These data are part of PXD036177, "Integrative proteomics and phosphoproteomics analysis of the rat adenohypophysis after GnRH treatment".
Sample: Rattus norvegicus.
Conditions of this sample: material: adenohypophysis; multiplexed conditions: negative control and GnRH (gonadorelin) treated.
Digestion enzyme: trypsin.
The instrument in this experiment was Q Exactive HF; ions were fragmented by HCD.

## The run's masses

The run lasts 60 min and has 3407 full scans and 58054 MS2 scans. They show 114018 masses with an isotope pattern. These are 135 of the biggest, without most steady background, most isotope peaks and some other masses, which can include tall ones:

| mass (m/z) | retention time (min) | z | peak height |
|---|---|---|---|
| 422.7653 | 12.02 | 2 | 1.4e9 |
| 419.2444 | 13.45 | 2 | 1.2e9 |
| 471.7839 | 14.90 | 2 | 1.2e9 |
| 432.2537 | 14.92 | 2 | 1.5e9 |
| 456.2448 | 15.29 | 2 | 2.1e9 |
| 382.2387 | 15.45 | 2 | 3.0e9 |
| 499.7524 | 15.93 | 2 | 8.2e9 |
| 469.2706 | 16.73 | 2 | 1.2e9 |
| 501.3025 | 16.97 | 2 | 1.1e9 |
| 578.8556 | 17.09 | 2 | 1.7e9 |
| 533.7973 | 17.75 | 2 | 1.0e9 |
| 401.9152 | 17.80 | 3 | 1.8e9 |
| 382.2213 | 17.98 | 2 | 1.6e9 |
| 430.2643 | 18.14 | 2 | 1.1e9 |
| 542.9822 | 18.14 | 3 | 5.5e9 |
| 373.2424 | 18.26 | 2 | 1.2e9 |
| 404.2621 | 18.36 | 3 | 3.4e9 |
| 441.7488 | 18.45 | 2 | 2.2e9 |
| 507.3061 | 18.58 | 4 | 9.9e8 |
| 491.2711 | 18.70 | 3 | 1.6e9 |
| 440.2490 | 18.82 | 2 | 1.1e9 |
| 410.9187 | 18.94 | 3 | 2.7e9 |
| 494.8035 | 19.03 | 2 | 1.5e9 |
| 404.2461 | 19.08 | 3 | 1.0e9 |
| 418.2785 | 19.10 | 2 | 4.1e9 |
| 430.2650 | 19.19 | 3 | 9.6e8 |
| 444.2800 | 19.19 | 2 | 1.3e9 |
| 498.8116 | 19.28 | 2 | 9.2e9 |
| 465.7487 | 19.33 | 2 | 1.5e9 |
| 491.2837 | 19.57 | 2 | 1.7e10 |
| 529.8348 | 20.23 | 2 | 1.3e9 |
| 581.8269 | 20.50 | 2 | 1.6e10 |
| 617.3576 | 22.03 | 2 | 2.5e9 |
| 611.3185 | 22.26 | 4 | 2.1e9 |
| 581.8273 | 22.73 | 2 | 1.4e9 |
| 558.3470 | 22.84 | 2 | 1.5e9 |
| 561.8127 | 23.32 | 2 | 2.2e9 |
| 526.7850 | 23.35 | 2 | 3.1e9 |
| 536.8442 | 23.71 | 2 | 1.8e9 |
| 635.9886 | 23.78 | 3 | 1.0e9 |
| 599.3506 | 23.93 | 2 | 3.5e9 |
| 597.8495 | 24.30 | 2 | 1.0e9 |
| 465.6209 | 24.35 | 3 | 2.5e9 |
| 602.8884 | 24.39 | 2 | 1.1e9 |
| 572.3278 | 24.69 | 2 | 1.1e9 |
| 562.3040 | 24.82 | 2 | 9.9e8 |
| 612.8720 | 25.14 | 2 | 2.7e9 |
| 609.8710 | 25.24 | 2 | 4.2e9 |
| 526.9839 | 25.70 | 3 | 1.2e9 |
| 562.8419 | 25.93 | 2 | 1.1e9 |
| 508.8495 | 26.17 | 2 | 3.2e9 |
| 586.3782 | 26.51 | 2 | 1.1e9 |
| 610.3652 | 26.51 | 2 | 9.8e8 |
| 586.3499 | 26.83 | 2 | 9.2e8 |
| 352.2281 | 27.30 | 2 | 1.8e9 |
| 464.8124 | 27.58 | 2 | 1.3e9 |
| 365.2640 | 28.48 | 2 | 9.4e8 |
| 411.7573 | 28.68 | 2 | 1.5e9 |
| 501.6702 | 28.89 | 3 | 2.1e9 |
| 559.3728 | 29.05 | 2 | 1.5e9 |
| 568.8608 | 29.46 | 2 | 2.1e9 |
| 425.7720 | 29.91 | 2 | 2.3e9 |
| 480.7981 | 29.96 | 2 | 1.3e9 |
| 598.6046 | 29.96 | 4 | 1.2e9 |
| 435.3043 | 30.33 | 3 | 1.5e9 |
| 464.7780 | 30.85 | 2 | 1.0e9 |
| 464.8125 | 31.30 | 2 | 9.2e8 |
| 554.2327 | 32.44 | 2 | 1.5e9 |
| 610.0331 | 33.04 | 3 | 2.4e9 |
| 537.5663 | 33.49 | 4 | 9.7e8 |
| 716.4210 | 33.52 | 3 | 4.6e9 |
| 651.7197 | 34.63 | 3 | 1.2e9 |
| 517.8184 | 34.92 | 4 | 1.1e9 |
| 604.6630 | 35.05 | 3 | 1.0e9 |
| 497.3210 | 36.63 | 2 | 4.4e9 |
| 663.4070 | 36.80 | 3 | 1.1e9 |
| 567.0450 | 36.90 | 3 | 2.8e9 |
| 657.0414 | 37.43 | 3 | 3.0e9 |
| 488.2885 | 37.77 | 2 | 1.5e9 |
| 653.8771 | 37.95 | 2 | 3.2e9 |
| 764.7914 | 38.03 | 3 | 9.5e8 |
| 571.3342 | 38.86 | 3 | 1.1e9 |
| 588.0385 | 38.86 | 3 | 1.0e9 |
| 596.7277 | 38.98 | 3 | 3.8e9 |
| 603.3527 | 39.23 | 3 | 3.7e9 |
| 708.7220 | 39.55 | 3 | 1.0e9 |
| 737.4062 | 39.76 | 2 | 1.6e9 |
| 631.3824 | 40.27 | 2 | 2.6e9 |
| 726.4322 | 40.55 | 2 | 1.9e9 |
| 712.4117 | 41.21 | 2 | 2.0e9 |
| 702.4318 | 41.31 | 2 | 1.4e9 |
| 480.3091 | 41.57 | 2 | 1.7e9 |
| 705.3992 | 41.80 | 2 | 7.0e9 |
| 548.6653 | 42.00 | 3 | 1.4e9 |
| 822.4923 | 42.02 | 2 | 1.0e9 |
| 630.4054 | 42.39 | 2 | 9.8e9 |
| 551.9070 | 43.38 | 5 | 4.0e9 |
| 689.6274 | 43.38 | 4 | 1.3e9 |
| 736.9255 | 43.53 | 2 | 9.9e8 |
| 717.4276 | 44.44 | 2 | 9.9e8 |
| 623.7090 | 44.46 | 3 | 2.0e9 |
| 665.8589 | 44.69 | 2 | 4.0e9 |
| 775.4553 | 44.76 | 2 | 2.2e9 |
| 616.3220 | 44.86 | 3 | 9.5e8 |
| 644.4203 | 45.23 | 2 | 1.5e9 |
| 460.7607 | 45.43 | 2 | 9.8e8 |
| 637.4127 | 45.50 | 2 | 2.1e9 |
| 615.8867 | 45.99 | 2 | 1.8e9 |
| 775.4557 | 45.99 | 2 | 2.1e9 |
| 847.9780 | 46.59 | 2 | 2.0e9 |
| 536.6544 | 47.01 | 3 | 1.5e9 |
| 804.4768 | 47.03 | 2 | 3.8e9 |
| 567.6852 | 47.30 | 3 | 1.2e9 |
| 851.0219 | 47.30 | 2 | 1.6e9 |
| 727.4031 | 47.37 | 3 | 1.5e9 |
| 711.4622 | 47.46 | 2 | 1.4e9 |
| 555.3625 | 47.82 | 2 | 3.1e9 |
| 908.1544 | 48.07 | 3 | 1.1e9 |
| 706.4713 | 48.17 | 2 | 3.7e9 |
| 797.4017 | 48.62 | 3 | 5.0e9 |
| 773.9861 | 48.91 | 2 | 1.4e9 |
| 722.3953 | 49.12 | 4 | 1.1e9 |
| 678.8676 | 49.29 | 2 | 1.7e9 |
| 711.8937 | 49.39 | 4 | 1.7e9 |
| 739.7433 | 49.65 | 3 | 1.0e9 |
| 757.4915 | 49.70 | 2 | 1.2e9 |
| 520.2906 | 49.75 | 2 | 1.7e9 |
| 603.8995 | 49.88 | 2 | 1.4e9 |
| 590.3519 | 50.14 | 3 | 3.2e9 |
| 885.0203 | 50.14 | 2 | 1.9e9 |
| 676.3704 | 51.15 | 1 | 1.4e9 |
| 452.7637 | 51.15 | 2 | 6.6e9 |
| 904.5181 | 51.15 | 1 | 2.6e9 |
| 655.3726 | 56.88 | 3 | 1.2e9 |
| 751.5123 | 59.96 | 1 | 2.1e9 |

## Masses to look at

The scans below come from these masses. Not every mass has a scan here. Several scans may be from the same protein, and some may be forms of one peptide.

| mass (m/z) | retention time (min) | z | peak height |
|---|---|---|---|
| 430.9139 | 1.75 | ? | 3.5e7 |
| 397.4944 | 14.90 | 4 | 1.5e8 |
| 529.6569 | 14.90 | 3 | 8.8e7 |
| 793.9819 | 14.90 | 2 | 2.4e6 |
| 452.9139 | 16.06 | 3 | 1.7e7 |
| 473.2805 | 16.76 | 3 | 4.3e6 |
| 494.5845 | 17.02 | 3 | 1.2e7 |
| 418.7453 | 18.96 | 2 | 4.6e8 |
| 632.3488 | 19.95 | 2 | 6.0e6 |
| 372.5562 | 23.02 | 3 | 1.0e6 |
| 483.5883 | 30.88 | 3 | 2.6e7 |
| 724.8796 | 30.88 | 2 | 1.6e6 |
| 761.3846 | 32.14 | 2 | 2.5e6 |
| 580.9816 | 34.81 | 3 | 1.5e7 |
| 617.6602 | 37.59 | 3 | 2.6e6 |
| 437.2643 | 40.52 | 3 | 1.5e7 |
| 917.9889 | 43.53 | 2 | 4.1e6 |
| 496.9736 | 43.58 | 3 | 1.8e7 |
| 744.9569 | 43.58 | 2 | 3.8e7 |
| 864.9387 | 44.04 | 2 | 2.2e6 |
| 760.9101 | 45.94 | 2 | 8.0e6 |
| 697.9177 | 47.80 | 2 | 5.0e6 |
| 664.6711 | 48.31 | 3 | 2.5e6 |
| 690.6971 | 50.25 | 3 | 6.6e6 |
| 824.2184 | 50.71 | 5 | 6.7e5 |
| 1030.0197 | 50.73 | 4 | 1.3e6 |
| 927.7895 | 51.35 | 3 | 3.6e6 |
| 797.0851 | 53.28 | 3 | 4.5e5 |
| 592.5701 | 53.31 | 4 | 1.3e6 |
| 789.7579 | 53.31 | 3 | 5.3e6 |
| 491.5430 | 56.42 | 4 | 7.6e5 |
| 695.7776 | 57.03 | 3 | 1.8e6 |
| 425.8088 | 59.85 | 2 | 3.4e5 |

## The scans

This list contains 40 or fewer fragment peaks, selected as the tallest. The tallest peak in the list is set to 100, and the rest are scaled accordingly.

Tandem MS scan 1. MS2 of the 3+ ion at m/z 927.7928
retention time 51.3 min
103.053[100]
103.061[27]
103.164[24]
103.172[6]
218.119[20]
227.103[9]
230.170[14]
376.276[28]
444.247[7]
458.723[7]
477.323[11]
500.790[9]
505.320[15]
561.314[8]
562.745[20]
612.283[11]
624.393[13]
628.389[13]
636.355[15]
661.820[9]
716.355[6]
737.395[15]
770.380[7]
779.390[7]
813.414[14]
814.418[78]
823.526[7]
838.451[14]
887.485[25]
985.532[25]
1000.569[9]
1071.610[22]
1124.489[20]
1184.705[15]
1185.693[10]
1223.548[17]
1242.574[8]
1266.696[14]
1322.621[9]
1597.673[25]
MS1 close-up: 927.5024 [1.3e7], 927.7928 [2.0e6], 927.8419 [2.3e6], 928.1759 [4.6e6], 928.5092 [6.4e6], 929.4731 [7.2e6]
Marked peaks: 561.31 y4; 779.39 y6 +SM; 1597.67 y14; 628.39 b4; 887.49 b6 +MQ; 1000.57 b7 +L; 1071.61 b8 +A; 1184.71 b9 +L; 230.17 cleaved tag
Proposed sequence: [TMT6plex]-VLEGMQLALPEESSSSDSMWLSR - fairly confident, 90%
Source protein: Cohesin subunit SA (Stag2, A0A0G2K4D9)

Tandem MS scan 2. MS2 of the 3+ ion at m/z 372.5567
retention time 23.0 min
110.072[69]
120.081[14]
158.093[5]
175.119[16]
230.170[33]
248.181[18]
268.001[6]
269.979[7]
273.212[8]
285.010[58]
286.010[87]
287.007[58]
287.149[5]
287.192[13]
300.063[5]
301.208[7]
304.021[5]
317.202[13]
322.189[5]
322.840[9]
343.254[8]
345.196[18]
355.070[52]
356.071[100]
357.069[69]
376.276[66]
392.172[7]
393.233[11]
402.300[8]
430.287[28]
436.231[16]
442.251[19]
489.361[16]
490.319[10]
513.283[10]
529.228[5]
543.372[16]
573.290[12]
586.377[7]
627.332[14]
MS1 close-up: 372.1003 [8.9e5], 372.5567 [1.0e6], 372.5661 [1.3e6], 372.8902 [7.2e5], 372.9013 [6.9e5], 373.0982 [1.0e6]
Marked peaks: 175.12 y1 +R; 322.19 y2 +F; 436.23 y3 +N; 573.29 y4 +H; 287.15 y4^2; 317.20 b1 +[TMT6plex]-S; 430.29 b2 +I; 543.37 b3 +I; 158.09 y1-NH3; 110.07 imm H; 120.08 imm F; 230.17 cleaved tag
Proposed sequence: [TMT6plex]-SIIHNFR - confident, 98%
Source protein: 1-phosphatidylinositol 4,5-bisphosphate phosphodiesterase beta-4 (Plcb4, Q9QW07)

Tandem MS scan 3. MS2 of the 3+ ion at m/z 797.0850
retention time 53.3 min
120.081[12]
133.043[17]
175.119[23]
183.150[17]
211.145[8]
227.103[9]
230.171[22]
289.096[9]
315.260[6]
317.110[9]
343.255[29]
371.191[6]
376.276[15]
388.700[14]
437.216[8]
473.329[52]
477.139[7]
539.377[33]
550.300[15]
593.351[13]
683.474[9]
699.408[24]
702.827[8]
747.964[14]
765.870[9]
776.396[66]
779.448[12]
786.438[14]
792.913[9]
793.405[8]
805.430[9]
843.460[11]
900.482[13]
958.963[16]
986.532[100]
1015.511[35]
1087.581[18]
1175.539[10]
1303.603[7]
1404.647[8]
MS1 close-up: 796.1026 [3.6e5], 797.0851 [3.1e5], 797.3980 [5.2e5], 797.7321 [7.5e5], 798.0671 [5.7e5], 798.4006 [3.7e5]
Marked peaks: 376.28 y1 +K[TMT6plex]; 473.33 y2 +P; 792.91 y13^2; 593.35 b3 +[TMT6plex]-TYV; 805.43 b5 +PD; 120.08 imm F; 230.17 cleaved tag
Proposed sequence: [TMT6plex]-TYVPDGFGDIVDALSDPK[TMT6plex] plus a sodium ion in place of a proton (+21.982 Da), site not determined - tentative, 40%; something unlisted - tentative, 60%
Source protein: 1-phosphatidylinositol 4,5-bisphosphate phosphodiesterase beta-4 (Plcb4, Q9QW07), if the peptide is right

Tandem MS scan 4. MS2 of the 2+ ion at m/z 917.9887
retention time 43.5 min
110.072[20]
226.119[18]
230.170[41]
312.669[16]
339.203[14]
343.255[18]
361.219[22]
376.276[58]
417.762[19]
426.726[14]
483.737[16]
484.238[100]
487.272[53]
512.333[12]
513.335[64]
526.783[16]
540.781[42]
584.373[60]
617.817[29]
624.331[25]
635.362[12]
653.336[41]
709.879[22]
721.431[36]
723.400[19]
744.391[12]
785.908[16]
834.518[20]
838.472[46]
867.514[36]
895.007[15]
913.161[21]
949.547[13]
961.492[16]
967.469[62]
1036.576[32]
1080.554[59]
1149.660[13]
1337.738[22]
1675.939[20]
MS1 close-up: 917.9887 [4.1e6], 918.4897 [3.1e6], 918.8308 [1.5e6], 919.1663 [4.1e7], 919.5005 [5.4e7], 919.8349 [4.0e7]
Marked peaks: 376.28 y1 +K[TMT6plex]; 867.51 y5; 343.26 b1 +[TMT6plex]-L; 635.36 b3 +YE; 230.17 cleaved tag
Proposed sequence: [TMT6plex]-LYESMN[Deamidated]SQYLK[TMT6plex] - tentative, 40%; something unlisted - tentative, 60%
Source protein: Carboxypeptidase (Ctsa, A6JXC2), if the peptide is right

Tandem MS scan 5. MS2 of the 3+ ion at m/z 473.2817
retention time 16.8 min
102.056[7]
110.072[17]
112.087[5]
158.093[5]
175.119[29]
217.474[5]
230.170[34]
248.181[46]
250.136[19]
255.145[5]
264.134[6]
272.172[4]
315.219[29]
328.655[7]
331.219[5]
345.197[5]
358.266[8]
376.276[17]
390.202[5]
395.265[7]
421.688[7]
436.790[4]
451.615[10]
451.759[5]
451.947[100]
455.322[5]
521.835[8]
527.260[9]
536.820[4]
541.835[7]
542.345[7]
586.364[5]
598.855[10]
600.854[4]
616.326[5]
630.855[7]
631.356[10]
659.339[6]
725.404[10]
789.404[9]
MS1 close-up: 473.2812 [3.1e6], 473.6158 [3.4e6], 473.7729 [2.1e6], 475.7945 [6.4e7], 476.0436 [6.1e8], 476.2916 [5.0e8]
Marked peaks: 175.12 y1 +R; 272.17 y2 +P; 315.22 y3^2 +K[TMT6plex]; 789.40 b5; 158.09 y1-NH3; 255.15 y2-NH3; 725.40 b5-CH4SO; 451.95 precursor-CH4SO^3; 112.09 imm R-NH3; 230.17 cleaved tag
Proposed sequence: [TMT6plex]-M[Oxidation]VPTDK[TMT6plex]PR - doubtful, 30%; [TMT6plex]-M[Oxidation]PSDLK[TMT6plex]PR - doubtful, 5%; something unlisted - leaning, 65%
Another sequence also explains some of the peaks.
Source protein: Carboxypeptidase (Ctsa, A6JXC2), if the peptide is right

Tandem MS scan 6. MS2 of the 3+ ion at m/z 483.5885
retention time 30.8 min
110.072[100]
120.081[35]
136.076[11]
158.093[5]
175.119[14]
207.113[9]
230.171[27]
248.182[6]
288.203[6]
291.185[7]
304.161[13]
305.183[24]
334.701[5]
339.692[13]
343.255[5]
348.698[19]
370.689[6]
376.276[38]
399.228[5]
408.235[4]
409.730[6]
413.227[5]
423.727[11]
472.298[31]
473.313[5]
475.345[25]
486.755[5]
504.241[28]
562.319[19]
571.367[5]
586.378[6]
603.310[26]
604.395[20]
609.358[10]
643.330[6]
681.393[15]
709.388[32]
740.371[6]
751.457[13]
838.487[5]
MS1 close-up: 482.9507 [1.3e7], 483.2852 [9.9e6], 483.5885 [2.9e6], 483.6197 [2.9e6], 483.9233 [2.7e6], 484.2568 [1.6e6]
Marked peaks: 175.12 y1 +R; 304.16 y2 +E; 504.24 y4 +AE; 603.31 y5 +V; 740.37 y6 +H; 370.69 y6^2; 562.32 b3 +[TMT6plex]-FQG; 709.39 b4 +F; 423.73 b5^2 +H; 158.09 y1-NH3; 681.39 a4; 110.07 imm H; 120.08 imm F; 230.17 cleaved tag
Proposed sequence: [TMT6plex]-FQGFHVAEER - confident, 99%
Source protein: 1-phosphatidylinositol 4,5-bisphosphate phosphodiesterase beta-4 (Plcb4, Q9QW07)

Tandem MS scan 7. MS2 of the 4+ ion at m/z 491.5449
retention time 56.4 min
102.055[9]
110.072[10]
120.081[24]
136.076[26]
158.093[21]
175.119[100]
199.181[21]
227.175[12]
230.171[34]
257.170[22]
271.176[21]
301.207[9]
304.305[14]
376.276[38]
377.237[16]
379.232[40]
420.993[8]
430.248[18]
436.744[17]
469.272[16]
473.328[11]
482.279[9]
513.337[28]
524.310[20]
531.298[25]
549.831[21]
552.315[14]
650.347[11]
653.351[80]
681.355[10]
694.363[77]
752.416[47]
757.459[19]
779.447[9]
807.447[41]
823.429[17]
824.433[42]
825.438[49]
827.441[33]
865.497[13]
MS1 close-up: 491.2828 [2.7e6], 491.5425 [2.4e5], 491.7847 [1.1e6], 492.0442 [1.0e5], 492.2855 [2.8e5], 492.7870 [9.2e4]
Marked peaks: 376.28 y1 +K[TMT6plex]; 513.34 y2 +H; 257.17 y2^2; 757.46 y4 +PF; 379.23 y4^2; 436.74 y5^2 +D; 549.83 y7^2 +LI; 377.24 b1 +[TMT6plex]-F; 524.31 b2 +F; 653.35 b3 +E; 752.42 b4 +V; 865.50 b5 +I; 102.06 imm E; 110.07 imm H; 120.08 imm F; 230.17 cleaved tag
Proposed sequence: [TMT6plex]-FFEVILIDPFHK[TMT6plex] - confident, 99%
Source protein: Large ribosomal subunit protein eL15 (Rpl15, P61314)

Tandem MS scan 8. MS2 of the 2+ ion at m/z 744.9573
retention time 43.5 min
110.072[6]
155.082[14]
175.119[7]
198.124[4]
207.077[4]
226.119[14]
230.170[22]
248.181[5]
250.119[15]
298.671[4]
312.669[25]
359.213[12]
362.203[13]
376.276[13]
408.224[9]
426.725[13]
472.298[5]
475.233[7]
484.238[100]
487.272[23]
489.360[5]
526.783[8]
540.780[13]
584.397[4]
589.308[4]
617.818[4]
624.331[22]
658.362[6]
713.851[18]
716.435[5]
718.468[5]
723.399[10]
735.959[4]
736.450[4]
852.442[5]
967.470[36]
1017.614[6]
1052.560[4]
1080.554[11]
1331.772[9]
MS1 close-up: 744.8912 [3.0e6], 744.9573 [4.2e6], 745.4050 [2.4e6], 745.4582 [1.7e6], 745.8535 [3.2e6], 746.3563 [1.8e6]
Marked peaks: 376.28 y1 +K[TMT6plex]; 489.36 y2 +L; 718.47 y4 +TQ; 1017.61 y7 +GEL; 359.21 b1 +[TMT6plex]-E; 472.30 b2 +I; 658.36 b4 +GE; 736.45 precursor-NH3^2; 230.17 cleaved tag
Proposed sequence: [TMT6plex]-EIGELTQLK[TMT6plex] - fairly confident, 90%
Source protein: Ras suppressor protein 1 (Rsu1, A0A8I5ZQM5)

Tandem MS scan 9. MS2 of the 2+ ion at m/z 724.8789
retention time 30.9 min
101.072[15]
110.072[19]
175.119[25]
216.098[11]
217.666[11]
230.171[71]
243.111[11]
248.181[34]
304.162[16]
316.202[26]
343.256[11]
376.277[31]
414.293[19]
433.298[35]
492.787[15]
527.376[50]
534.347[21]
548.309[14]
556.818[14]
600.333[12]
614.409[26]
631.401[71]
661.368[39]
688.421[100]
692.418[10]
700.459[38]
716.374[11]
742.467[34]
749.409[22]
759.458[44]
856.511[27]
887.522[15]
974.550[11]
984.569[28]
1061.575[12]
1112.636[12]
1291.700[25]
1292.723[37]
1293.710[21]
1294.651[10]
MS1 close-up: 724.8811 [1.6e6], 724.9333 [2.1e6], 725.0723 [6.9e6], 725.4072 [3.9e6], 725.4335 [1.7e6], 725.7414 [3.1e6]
Marked peaks: 175.12 y1 +R; 304.16 y2 +E; 716.37 precursor-NH3^2; 101.07 imm Q; 110.07 imm H; 230.17 cleaved tag
Proposed sequence: [TMT6plex]-FQGFHVAEER - tentative, 60%; [TMT6plex]-MERQPASTGSR - doubtful, 5%; something unlisted - doubtful, 35%
Another sequence also explains some of the peaks.
Source protein: 1-phosphatidylinositol 4,5-bisphosphate phosphodiesterase beta-4 (Plcb4, Q9QW07), if the peptide is right

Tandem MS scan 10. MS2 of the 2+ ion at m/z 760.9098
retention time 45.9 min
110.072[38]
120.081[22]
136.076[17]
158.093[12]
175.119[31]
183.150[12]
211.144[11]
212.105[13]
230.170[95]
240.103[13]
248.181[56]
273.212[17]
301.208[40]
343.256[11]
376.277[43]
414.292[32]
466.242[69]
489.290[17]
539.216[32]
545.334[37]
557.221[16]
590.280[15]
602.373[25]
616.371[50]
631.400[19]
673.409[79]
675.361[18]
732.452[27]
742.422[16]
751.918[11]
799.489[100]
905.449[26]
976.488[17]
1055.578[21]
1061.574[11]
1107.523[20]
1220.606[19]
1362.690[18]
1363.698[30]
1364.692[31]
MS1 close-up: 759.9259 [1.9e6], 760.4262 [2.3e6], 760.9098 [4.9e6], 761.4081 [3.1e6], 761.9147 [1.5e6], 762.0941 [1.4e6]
Marked peaks: 175.12 y1 +R; 466.24 y4 +SFG; 905.45 y8; 976.49 y9 +A; 1107.52 y10 +M; 1220.61 y11 +L; 301.21 b1 +[TMT6plex]-A; 414.29 b2 +L; 545.33 b3 +M; 616.37 b4 +A; 1055.58 b8; 158.09 y1-NH3; 273.21 a1; 120.08 imm F; 230.17 cleaved tag
Proposed sequence: [TMT6plex]-ALMAPNLDSFGR - confident, 99%
Source protein: PAX3 and PAX7 binding protein 1 (Paxbp1, D4A8C8)

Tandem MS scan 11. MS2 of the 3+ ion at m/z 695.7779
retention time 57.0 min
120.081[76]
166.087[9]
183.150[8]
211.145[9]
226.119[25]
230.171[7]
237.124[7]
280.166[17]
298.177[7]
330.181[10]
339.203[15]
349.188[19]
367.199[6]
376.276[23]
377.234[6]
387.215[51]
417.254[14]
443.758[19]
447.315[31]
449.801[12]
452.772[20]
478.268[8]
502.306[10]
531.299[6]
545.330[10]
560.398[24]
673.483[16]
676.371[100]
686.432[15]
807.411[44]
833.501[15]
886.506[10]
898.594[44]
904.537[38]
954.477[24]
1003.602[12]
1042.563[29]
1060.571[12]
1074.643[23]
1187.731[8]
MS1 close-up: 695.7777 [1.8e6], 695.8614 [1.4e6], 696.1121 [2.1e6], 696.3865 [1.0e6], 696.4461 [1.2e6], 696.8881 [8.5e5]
Marked peaks: 376.28 y1 +K[TMT6plex]; 447.32 y2 +A; 560.40 y3 +L; 673.48 y4 +L; 898.59 y6 +PQ; 449.80 y6^2; 686.43 b4; 833.50 b5 +F; 904.54 b6 +A; 1003.60 b7 +V; 1074.64 b8 +A; 1187.73 b9 +L; 183.15 internal-LP-CO; 211.15 internal-LP; 226.12 internal-PQ; 339.20 internal-LPQ; 120.08 imm F; 230.17 cleaved tag
Proposed sequence: [TMT6plex]-ITELFAVALPQLLAK[TMT6plex] - confident, 99%
Source protein: Cohesin subunit SA (Stag2, A0A0G2K4D9)

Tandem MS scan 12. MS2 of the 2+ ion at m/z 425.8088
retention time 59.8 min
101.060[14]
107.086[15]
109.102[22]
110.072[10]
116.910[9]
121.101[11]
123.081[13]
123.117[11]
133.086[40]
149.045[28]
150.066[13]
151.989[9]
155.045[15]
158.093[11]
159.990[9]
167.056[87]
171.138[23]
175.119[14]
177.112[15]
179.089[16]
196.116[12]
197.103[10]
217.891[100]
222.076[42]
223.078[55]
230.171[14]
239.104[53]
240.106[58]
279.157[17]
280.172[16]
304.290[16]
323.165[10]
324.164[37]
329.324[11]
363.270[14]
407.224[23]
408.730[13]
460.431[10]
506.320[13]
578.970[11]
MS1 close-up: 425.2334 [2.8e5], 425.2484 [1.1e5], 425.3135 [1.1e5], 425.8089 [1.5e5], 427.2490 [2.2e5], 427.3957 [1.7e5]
Marked peaks: no ion series assigned
Proposed sequence: unassigned

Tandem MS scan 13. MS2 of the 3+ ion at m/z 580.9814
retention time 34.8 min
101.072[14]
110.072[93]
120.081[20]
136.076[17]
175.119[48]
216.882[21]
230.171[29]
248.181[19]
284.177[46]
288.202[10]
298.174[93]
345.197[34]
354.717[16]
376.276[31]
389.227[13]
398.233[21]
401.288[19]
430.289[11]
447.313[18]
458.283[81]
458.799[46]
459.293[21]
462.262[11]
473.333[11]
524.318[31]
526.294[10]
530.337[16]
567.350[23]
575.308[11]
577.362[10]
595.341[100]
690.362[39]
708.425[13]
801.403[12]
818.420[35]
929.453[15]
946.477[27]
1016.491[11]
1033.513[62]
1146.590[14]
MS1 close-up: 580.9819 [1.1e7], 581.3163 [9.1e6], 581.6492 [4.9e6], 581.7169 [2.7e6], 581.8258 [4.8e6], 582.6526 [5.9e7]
Marked peaks: 175.12 y1 +R; 288.20 y2 +L; 401.29 y3 +L; 690.36 y5 +C[Carbamidomethyl]E; 818.42 y6 +Q; 946.48 y7 +Q; 1033.51 y8 +S; 1146.59 y9 +L; 345.20 b1 +[TMT6plex]-D; 458.28 b2 +L; 595.34 b3 +H; 298.17 b3^2; 708.43 b4 +L; 354.72 b4^2; 398.23 b5^2 +S; 462.26 b6^2 +Q; 526.29 b7^2 +Q; 929.45 y7-NH3; 1016.49 y8-NH3; 389.23 b5-H2O^2; 430.29 a2; 567.35 a3; 575.31 precursor-NH3^3; 101.07 imm Q; 110.07 imm H; 230.17 cleaved tag
Proposed sequence: [TMT6plex]-DLHLSQQC[Carbamidomethyl]ELLR - confident, 99%
Source protein: 1-phosphatidylinositol 4,5-bisphosphate phosphodiesterase beta-4 (Plcb4, Q9QW07)

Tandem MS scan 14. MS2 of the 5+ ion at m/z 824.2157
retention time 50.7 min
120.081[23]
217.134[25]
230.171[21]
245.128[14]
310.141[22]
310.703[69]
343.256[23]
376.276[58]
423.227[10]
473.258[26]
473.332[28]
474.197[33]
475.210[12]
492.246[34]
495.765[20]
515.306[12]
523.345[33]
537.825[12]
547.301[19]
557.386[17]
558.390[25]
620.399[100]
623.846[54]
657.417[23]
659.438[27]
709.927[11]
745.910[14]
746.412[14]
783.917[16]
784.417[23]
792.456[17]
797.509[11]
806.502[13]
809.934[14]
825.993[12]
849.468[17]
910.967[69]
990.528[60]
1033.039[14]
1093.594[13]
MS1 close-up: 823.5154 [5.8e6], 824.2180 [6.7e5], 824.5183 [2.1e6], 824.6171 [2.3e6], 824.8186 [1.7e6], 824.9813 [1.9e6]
Marked peaks: 376.28 y1 +K[TMT6plex]; 523.35 y2 +F; 620.40 y3 +P; 310.70 y3^2; 792.46 y5 +GD; 849.47 y6 +G; 1093.59 y8 +PF; 547.30 y8^2; 473.26 b3 +[TMT6plex]-GAD; 537.83 b6^2 +PFK[TMT6plex]; 623.85 b8^2 +GD; 745.91 b10^2 +PF; 809.93 b11^2 +Q; 910.97 b13^2 +SD; 1033.04 b15^2 +PF; 217.13 internal-PF-CO; 245.13 internal-PF; 474.20 internal-PFGGD; 120.08 imm F; 230.17 cleaved tag; 746.41 b10^2 isotope
Proposed sequence: [TMT6plex]-GADPFK[TMT6plex]GDPFQSDPFSEQQTAVTDPFGGDPFK[TMT6plex] - fairly confident, 90%
Source protein: Epidermal growth factor receptor substrate 15-like 1 (Eps15l1, A0A8I6A726)

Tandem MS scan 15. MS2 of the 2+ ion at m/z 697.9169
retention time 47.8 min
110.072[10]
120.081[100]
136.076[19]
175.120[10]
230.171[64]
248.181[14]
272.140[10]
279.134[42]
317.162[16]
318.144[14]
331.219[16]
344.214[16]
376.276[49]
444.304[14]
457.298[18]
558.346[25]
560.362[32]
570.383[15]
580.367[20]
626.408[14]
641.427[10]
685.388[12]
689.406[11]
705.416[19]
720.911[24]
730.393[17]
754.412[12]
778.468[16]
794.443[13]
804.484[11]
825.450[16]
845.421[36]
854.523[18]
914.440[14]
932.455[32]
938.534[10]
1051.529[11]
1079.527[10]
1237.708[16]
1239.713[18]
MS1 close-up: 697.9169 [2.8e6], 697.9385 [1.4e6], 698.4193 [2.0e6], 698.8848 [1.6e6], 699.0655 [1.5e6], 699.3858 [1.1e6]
Marked peaks: 376.28 y1 +K[TMT6plex]; 754.41 y4 +AFC[Carbamidomethyl]; 825.45 y5 +A; 938.53 y6 +L; 344.21 b1 +[TMT6plex]-N; 457.30 b2 +L; 570.38 b3 +L; 689.41 precursor-NH3^2; 120.08 imm F; 230.17 cleaved tag
Proposed sequence: [TMT6plex]-NLLAAFC[Carbamidomethyl]K[TMT6plex] - confident, 99%
Source protein: Cohesin subunit SA (Stag2, A0A0G2K4D9)

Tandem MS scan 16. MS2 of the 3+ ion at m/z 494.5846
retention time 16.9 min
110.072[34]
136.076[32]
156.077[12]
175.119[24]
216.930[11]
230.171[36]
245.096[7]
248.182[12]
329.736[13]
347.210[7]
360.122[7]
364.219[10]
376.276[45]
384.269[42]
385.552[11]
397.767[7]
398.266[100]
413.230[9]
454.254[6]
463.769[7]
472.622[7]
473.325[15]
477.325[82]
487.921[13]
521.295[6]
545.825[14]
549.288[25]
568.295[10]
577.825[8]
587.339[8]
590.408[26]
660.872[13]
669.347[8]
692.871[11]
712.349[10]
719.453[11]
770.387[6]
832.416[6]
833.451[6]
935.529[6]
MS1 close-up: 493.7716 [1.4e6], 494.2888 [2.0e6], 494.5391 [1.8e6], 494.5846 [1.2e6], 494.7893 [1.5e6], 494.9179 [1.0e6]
Marked peaks: 175.12 y1 +R; 454.25 y4 +AHA; 568.30 y5 +N; 669.35 y6 +T; 770.39 y7 +T; 549.29 b3 +[TMT6plex]-N[Deamidated]GF; 712.35 b4 +Y; 521.30 a3; 110.07 imm H; 136.08 imm Y; 230.17 cleaved tag
Proposed sequence: [TMT6plex]-N[Deamidated]GFYTTNAHAR - fairly confident, 90%
Source protein: N-acetylgalactosamine-6-sulfatase (Galns, Q32KJ6)

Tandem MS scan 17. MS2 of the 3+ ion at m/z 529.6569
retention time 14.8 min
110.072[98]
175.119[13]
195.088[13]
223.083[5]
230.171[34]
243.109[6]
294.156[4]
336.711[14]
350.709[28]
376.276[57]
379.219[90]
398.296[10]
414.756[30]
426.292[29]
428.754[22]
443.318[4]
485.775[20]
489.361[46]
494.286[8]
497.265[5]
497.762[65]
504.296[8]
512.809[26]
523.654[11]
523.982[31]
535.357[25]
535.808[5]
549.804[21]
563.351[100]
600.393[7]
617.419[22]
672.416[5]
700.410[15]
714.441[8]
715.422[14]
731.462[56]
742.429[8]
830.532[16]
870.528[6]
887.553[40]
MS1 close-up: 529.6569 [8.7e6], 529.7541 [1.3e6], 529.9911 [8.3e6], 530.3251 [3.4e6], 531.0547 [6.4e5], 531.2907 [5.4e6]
Marked peaks: 376.28 y1 +K[TMT6plex]; 489.36 y2 +L; 617.42 y3 +Q; 731.46 y4 +N; 830.53 y5 +V; 887.55 y6 +G; 512.81 y7^2 +H; 426.29 b2 +[TMT6plex]-PV; 563.35 b3 +H; 700.41 b4 +H; 350.71 b4^2; 379.22 b5^2 +G; 428.75 b6^2 +V; 485.78 b7^2 +N; 549.80 b8^2 +Q; 600.39 y3-NH3; 714.44 y4-NH3; 870.53 y6-NH3; 504.30 y7-NH3^2; 398.30 a2; 535.36 a3; 672.42 a4; 523.65 precursor-H2O^3; 523.98 precursor-NH3^3; 195.09 internal-HG; 243.11 internal-NQ; 294.16 internal-HGV; 110.07 imm H; 230.17 cleaved tag
Proposed sequence: [TMT6plex]-PVHHGVNQLK[TMT6plex] - confident, 99%
Source protein: Large ribosomal subunit protein eL15 (Rpl15, P61314)

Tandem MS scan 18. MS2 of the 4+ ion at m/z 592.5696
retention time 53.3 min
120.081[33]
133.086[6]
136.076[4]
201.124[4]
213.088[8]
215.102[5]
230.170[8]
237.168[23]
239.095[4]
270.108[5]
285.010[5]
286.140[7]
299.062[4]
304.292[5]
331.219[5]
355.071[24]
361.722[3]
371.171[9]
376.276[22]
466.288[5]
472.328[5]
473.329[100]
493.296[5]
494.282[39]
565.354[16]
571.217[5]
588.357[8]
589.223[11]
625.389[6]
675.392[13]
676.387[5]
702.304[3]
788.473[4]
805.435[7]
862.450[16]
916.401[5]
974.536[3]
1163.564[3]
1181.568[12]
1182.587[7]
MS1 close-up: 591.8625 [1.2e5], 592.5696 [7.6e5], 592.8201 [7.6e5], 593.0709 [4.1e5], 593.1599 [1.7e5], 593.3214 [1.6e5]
Marked peaks: 376.28 y1 +K[TMT6plex]; 473.33 y2 +P; 237.17 y2^2; 588.36 y3 +D; 675.39 y4 +S; 788.47 y5 +L; 974.54 y7 +DA; 331.22 b1 +[TMT6plex]-T; 494.28 b2 +Y; 805.44 b5 +VPD; 862.45 b6 +G; 1181.57 b9 +FGD; 1163.56 b9-H2O; 466.29 a2; 565.35 a3; 201.12 internal-LS; 213.09 internal-PD; 215.10 internal-VD; 270.11 internal-PDG; 286.14 internal-GDI; 589.22 internal-PDGFGD; 120.08 imm F; 136.08 imm Y; 230.17 cleaved tag
Proposed sequence: [TMT6plex]-TYVPDGFGDIVDALSDPK[TMT6plex] - confident, 99%
Source protein: 1-phosphatidylinositol 4,5-bisphosphate phosphodiesterase beta-4 (Plcb4, Q9QW07)

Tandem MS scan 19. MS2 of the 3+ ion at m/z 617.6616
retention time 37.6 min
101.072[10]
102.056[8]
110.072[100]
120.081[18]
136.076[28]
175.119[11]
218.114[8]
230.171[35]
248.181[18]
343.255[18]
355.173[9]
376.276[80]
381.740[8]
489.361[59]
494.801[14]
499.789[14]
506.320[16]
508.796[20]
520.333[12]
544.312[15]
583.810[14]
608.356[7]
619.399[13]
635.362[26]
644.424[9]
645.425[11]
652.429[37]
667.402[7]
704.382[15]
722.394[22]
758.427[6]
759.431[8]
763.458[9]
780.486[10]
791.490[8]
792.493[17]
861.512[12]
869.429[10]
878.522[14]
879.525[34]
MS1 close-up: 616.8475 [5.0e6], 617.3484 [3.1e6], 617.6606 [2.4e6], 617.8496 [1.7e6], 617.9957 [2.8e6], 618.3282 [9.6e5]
Marked peaks: 376.28 y1 +K[TMT6plex]; 489.36 y2 +L; 652.43 y3 +Y; 780.49 y4 +Q; 343.26 b1 +[TMT6plex]-L; 506.32 b2 +Y; 635.36 b3 +E; 722.39 b4 +S; 869.43 b5 +M[Oxidation]; 763.46 y4-NH3; 704.38 b4-H2O; 101.07 imm Q; 102.06 imm E; 136.08 imm Y; 230.17 cleaved tag
Proposed sequence: [TMT6plex]-LYESM[Oxidation]N[Deamidated]SQYLK[TMT6plex] - fairly confident, 85%; [TMT6plex]-LYESM[Oxidation]NSQYLK[TMT6plex] selected as M+1 - doubtful, 10%
Either deamidation, or the instrument picked a heavier isotope.
Source protein: Carboxypeptidase (Ctsa, A6JXC2)

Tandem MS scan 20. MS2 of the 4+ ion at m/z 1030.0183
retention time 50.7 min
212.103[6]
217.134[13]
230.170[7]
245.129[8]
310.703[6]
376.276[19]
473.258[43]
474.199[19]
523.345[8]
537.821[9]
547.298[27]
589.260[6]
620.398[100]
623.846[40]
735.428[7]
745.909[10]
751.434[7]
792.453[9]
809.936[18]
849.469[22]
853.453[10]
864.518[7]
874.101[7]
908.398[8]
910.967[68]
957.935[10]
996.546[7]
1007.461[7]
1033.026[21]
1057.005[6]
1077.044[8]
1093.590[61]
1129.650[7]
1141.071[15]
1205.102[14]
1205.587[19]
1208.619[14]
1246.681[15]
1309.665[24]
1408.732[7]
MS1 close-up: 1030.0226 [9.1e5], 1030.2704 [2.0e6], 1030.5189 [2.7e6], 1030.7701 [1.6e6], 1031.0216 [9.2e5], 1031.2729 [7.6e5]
The same neutral mass as scan 14, in a different charge state and at about the same time. Shared peaks include scan 14's y1, y2, y3, y3^2, y5, y6, y8 and y8^2.
Marked peaks: 376.28 y1 +K[TMT6plex]; 523.35 y2 +F; 620.40 y3 +P; 310.70 y3^2; 735.43 y4 +D; 792.45 y5 +G; 849.47 y6 +G; 996.55 y7 +F; 1093.59 y8 +P; 547.30 y8^2; 1208.62 y9 +D; 1309.67 y10 +T; 1408.73 y11 +V; 473.26 b3 +[TMT6plex]-GAD; 537.82 b6^2 +PFK[TMT6plex]; 1246.68 b8 +GD; 623.85 b8^2; 745.91 b10^2 +PF; 809.94 b11^2 +Q; 853.45 b12^2 +S; 910.97 b13^2 +D; 1033.03 b15^2 +PF; 1141.07 b17^2 +SE; 1205.10 b18^2 +Q; 217.13 internal-PF-CO; 245.13 internal-PF; 474.20 internal-PFGGD; 589.26 internal-PFSEQ; 230.17 cleaved tag
Proposed sequence: [TMT6plex]-GADPFK[TMT6plex]GDPFQSDPFSEQQTAVTDPFGGDPFK[TMT6plex] - confident, 99%
Source protein: Epidermal growth factor receptor substrate 15-like 1 (Eps15l1, A0A8I6A726)

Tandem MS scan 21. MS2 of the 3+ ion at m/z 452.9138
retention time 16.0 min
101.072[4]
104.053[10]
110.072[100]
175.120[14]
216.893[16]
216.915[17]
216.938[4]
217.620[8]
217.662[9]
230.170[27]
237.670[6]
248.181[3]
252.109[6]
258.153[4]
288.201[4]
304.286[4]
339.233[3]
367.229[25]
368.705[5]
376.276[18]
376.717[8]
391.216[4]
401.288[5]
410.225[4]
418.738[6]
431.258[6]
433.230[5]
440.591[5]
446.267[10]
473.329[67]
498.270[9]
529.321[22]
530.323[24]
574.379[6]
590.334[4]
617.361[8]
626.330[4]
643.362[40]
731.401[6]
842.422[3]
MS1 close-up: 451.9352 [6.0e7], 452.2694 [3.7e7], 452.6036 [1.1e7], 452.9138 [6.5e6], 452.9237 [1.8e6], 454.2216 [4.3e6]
Marked peaks: 175.12 y1 +R; 288.20 y2 +I; 401.29 y3 +I; 530.32 y4 +E; 617.36 y5 +S; 731.40 y6 +N; 367.23 b1 +[TMT6plex]-H; 498.27 b2 +M; 626.33 b3 +Q; 842.42 y7-NH3; 339.23 a1; 101.07 imm Q; 104.05 imm M; 110.07 imm H; 230.17 cleaved tag
Proposed sequence: [TMT6plex]-HMQNSEIIR - confident, 99%
Source protein: Cohesin subunit SA (Stag2, A0A0G2K4D9)

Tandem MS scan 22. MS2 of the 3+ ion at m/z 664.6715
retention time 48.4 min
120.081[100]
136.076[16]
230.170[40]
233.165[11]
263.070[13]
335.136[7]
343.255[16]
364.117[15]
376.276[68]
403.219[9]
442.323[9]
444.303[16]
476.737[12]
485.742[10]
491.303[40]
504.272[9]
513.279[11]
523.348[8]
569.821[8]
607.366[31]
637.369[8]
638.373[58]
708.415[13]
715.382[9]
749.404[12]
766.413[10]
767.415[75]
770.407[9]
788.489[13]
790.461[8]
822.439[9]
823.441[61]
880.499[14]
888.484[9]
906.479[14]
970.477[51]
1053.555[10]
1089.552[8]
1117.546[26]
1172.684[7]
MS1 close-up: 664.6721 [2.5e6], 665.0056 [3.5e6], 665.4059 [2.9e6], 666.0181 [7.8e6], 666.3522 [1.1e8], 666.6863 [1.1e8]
Marked peaks: 343.26 b1 +[TMT6plex]-I; 715.38 b4 +EEN; 444.30 a2; 120.08 imm F; 136.08 imm Y; 230.17 cleaved tag
Proposed sequence: [TMT6plex]-IEENATGFSYESLFR - tentative, 60%; something unlisted - tentative, 40%
Source protein: MIT domain-containing protein 1 (Mitd1, Q5I0J5), if the peptide is right

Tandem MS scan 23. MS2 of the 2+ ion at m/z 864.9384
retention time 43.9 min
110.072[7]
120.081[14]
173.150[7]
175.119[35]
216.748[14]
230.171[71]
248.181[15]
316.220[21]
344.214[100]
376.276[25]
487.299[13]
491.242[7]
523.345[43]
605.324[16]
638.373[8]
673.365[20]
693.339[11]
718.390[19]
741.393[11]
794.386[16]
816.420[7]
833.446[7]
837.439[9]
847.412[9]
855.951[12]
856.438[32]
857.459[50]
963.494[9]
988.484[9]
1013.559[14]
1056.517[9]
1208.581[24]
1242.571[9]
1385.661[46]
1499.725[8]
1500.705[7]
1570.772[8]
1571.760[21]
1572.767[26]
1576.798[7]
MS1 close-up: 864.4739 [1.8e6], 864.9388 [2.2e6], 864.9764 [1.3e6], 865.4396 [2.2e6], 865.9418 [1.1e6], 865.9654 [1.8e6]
Marked peaks: 175.12 y1 +R; 487.30 y4 +LQA; 673.37 y6 +GE; 988.48 y8 +WE; 1385.66 y12; 693.34 y12^2; 344.21 b1 +[TMT6plex]-N; 741.39 b5; 1056.52 b7 +WE; 1242.57 b9 +GE; 316.22 a1; 230.17 cleaved tag
Proposed sequence: [TMT6plex]-NPGGWWEGELQAR - fairly confident, 90%
Source protein: Intersectin-1 (Itsn1, Q9WVE9)

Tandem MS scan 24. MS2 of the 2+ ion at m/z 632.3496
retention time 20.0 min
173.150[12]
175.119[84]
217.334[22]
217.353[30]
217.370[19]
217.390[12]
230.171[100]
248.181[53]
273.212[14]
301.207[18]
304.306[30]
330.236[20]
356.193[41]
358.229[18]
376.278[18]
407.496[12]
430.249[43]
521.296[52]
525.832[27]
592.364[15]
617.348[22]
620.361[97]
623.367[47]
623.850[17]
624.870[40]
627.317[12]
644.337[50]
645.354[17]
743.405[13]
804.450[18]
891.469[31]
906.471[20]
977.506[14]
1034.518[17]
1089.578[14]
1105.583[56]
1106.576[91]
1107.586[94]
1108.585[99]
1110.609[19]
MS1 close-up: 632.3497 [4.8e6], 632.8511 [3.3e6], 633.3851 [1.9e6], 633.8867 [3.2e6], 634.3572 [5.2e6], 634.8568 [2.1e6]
Marked peaks: 175.12 y1 +R; 644.34 y6; 743.41 y7 +V; 906.47 y8 +Y; 977.51 y9 +A; 358.23 b2 +[TMT6plex]-GA; 521.30 b3 +Y; 620.36 b4 +V; 804.45 b6 +PS; 891.47 b7 +S; 1089.58 b9 +PT; 356.19 y3-NH3; 627.32 y6-NH3; 330.24 a2; 592.36 a4; 230.17 cleaved tag
Proposed sequence: [TMT6plex]-GAYVPSSPTR - confident, 99%
Source protein: WD repeat domain phosphoinositide-interacting protein 2 (Wipi2, Q6AY57)

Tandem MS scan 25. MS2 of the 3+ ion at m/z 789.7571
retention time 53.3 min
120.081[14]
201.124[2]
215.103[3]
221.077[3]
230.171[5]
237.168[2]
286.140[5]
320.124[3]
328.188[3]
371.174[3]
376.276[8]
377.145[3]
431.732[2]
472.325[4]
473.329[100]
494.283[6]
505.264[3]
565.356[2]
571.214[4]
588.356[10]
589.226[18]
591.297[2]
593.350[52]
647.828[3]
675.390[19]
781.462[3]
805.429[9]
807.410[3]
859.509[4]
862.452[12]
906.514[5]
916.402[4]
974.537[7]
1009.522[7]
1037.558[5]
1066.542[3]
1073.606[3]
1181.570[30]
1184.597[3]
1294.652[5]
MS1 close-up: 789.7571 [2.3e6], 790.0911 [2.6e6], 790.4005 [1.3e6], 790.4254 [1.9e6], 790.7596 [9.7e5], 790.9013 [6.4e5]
Same neutral mass as scan 18, at another charge and at about the same time. Recurring here: scan 18's b6, b9, y1, y2, y2^2, y3, y4 and y7.
Marked peaks: 376.28 y1 +K[TMT6plex]; 473.33 y2 +P; 237.17 y2^2; 588.36 y3 +D; 675.39 y4 +S; 859.51 y6 +AL; 974.54 y7 +D; 1073.61 y8 +V; 494.28 b2 +[TMT6plex]-TY; 593.35 b3 +V; 805.43 b5 +PD; 862.45 b6 +G; 1009.52 b7 +F; 1066.54 b8 +G; 1181.57 b9 +D; 1294.65 b10 +I; 565.36 a3; 201.12 internal-LS; 215.10 internal-VD; 286.14 internal-GDI; 320.12 internal-DGF; 328.19 internal-DIV; 377.15 internal-DGFG; 589.23 internal-PDGFGD; 120.08 imm F; 230.17 cleaved tag
Proposed sequence: [TMT6plex]-TYVPDGFGDIVDALSDPK[TMT6plex] - confident, 99%
Source protein: 1-phosphatidylinositol 4,5-bisphosphate phosphodiesterase beta-4 (Plcb4, Q9QW07)

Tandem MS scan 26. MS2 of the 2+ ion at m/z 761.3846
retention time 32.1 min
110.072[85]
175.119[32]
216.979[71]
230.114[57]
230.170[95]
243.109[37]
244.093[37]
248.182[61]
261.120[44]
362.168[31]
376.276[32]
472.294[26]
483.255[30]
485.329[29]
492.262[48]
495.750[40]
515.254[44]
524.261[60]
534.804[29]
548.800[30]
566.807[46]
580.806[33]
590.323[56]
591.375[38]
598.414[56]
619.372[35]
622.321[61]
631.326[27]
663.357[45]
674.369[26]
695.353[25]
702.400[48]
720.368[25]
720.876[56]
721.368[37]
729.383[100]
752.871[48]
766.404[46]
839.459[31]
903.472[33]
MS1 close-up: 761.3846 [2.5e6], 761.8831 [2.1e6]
Marked peaks: 261.12 y2 +QN; 362.17 y3 +T; 472.29 b2 +[TMT6plex]-EI; 619.37 b3 +F; 766.40 b4 +M[Oxidation]; 903.47 b5 +H; 495.75 b6^2 +S; 524.26 b7^2 +G; 580.81 b8^2 +L; 631.33 b9^2 +T; 695.35 b10^2 +Q; 243.11 y2-H2O; 244.09 y2-NH3; 515.25 y5-NH3; 702.40 b4-CH4SO; 839.46 b5-CH4SO; 622.32 b9-H2O^2; 591.38 a3; 729.38 precursor-CH4SO^2; 752.87 precursor-NH3^2; 110.07 imm H; 230.17 cleaved tag
Proposed sequence: [TMT6plex]-EIFM[Oxidation]HSGLTQN - confident, 99%
Source protein: Epidermal growth factor receptor substrate 15-like 1 (Eps15l1, A0A8I6A726)

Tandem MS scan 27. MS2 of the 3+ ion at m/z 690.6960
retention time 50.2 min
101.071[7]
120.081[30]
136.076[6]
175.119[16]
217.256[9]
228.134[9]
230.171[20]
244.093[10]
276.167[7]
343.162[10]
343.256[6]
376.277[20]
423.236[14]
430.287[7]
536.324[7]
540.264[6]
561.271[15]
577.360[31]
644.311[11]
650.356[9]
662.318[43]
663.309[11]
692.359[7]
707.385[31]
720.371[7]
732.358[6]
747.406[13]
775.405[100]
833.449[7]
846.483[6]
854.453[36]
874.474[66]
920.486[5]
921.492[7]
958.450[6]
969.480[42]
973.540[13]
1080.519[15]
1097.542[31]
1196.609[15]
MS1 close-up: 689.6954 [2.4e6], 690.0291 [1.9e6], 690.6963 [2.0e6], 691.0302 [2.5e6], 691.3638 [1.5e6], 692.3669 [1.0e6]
Marked peaks: 175.12 y1 +R; 276.17 y2 +T; 423.24 y3 +F; 536.32 y4 +I; 707.39 y6 +GN; 854.45 y7 +F; 969.48 y8 +D; 1097.54 y9 +Q; 1196.61 y10 +V; 561.27 b3 +[TMT6plex]-SED; 662.32 b4 +T; 775.41 b5 +L; 874.47 b6 +V; 973.54 b7 +V; 1080.52 y9-NH3; 540.26 y9-H2O^2; 644.31 b4-H2O; 747.41 a5; 846.48 a6; 228.13 internal-VQ; 244.09 internal-QD; 343.16 internal-VQD; 101.07 imm Q; 120.08 imm F; 230.17 cleaved tag
Proposed sequence: [TMT6plex]-SEDTLVVQDFGNIFTR - confident, 99%
Source protein: Carboxypeptidase (Ctsa, A6JXC2)

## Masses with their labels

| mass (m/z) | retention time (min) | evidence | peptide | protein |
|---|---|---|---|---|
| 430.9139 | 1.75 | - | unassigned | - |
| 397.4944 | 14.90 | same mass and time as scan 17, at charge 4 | [TMT6plex]-PVHHGVNQLK[TMT6plex] | Rpl15 |
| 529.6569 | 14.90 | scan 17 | [TMT6plex]-PVHHGVNQLK[TMT6plex] | Rpl15 |
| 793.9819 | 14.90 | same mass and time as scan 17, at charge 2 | [TMT6plex]-PVHHGVNQLK[TMT6plex] | Rpl15 |
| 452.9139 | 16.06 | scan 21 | [TMT6plex]-HMQNSEIIR | Stag2 |
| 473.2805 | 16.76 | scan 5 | [TMT6plex]-M[Oxidation]VPTDK[TMT6plex]PR (only a guess) | Ctsa, if the peptide is right |
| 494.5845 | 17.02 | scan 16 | [TMT6plex]-N[Deamidated]GFYTTNAHAR | Galns |
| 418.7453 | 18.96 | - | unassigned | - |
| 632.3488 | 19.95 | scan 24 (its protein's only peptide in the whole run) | [TMT6plex]-GAYVPSSPTR | Wipi2 (rests on one peptide) |
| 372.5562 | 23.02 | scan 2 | [TMT6plex]-SIIHNFR | Plcb4 |
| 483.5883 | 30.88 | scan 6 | [TMT6plex]-FQGFHVAEER | Plcb4 |
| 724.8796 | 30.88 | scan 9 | [TMT6plex]-FQGFHVAEER (uncertain) | Plcb4, if the peptide is right |
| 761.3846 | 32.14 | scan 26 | [TMT6plex]-EIFM[Oxidation]HSGLTQN | Eps15l1 |
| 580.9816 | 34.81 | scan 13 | [TMT6plex]-DLHLSQQC[Carbamidomethyl]ELLR | Plcb4 |
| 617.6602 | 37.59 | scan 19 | [TMT6plex]-LYESM[Oxidation]N[Deamidated]SQYLK[TMT6plex] | Ctsa |
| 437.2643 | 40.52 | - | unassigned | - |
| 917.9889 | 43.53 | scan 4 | [TMT6plex]-LYESMN[Deamidated]SQYLK[TMT6plex] (only a guess) | Ctsa, if the peptide is right |
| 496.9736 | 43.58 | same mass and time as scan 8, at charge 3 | [TMT6plex]-EIGELTQLK[TMT6plex] | Rsu1 |
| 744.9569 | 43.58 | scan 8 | [TMT6plex]-EIGELTQLK[TMT6plex] | Rsu1 |
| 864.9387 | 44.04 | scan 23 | [TMT6plex]-NPGGWWEGELQAR | Itsn1 |
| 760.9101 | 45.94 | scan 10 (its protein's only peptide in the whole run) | [TMT6plex]-ALMAPNLDSFGR | Paxbp1 (rests on one peptide) |
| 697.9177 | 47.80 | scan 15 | [TMT6plex]-NLLAAFC[Carbamidomethyl]K[TMT6plex] | Stag2 |
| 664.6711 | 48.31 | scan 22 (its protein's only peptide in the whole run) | [TMT6plex]-IEENATGFSYESLFR (uncertain) | Mitd1, if the peptide is right (rests on one peptide) |
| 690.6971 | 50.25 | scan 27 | [TMT6plex]-SEDTLVVQDFGNIFTR | Ctsa |
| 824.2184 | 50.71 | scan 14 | [TMT6plex]-GADPFK[TMT6plex]GDPFQSDPFSEQQTAVTDPFGGDPFK[TMT6plex] | Eps15l1 |
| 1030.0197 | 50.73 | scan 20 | [TMT6plex]-GADPFK[TMT6plex]GDPFQSDPFSEQQTAVTDPFGGDPFK[TMT6plex] | Eps15l1 |
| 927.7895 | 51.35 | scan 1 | [TMT6plex]-VLEGMQLALPEESSSSDSMWLSR | Stag2 |
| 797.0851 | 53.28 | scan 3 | [TMT6plex]-TYVPDGFGDIVDALSDPK[TMT6plex] with a sodium ion in place of a proton (+21.982 Da); the site is not settled (only a guess) | Plcb4, if the peptide is right |
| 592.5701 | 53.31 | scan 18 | [TMT6plex]-TYVPDGFGDIVDALSDPK[TMT6plex] | Plcb4 |
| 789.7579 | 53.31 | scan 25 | [TMT6plex]-TYVPDGFGDIVDALSDPK[TMT6plex] | Plcb4 |
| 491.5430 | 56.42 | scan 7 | [TMT6plex]-FFEVILIDPFHK[TMT6plex] | Rpl15 |
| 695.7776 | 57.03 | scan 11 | [TMT6plex]-ITELFAVALPQLLAK[TMT6plex] | Stag2 |
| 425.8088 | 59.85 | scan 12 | unassigned | - |

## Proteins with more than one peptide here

- Scans 1, 11, 15 and 21: 4 peptides of Cohesin subunit SA (Stag2, A0A0G2K4D9). These scans cover residues 138-146, 563-577, 863-870 and 1084-1106 of its 1268 residues.
- Scans 2, 6, 13, 18 and 25: 4 peptides of 1-phosphatidylinositol 4,5-bisphosphate phosphodiesterase beta-4 (Plcb4, Q9QW07). These scans cover residues 131-137, 577-586, 822-839 and 1040-1051 of its 1175 residues. Scans 3 and 9 may belong here too.
- Scans 7 and 17: 2 peptides of Large ribosomal subunit protein eL15 (Rpl15, P61314). These scans cover residues 84-93 and 129-140 of its 204 residues.
- Scans 14, 20 and 26: 2 peptides of Epidermal growth factor receptor substrate 15-like 1 (Eps15l1, A0A8I6A726). These scans cover residues 301-311 and 633-664 of its 925 residues.
- Scans 19 and 27: 2 peptides of Carboxypeptidase (Ctsa, A6JXC2). These scans cover residues 304-319 and 386-396 of its 493 residues. Scans 4 and 5 may belong here too.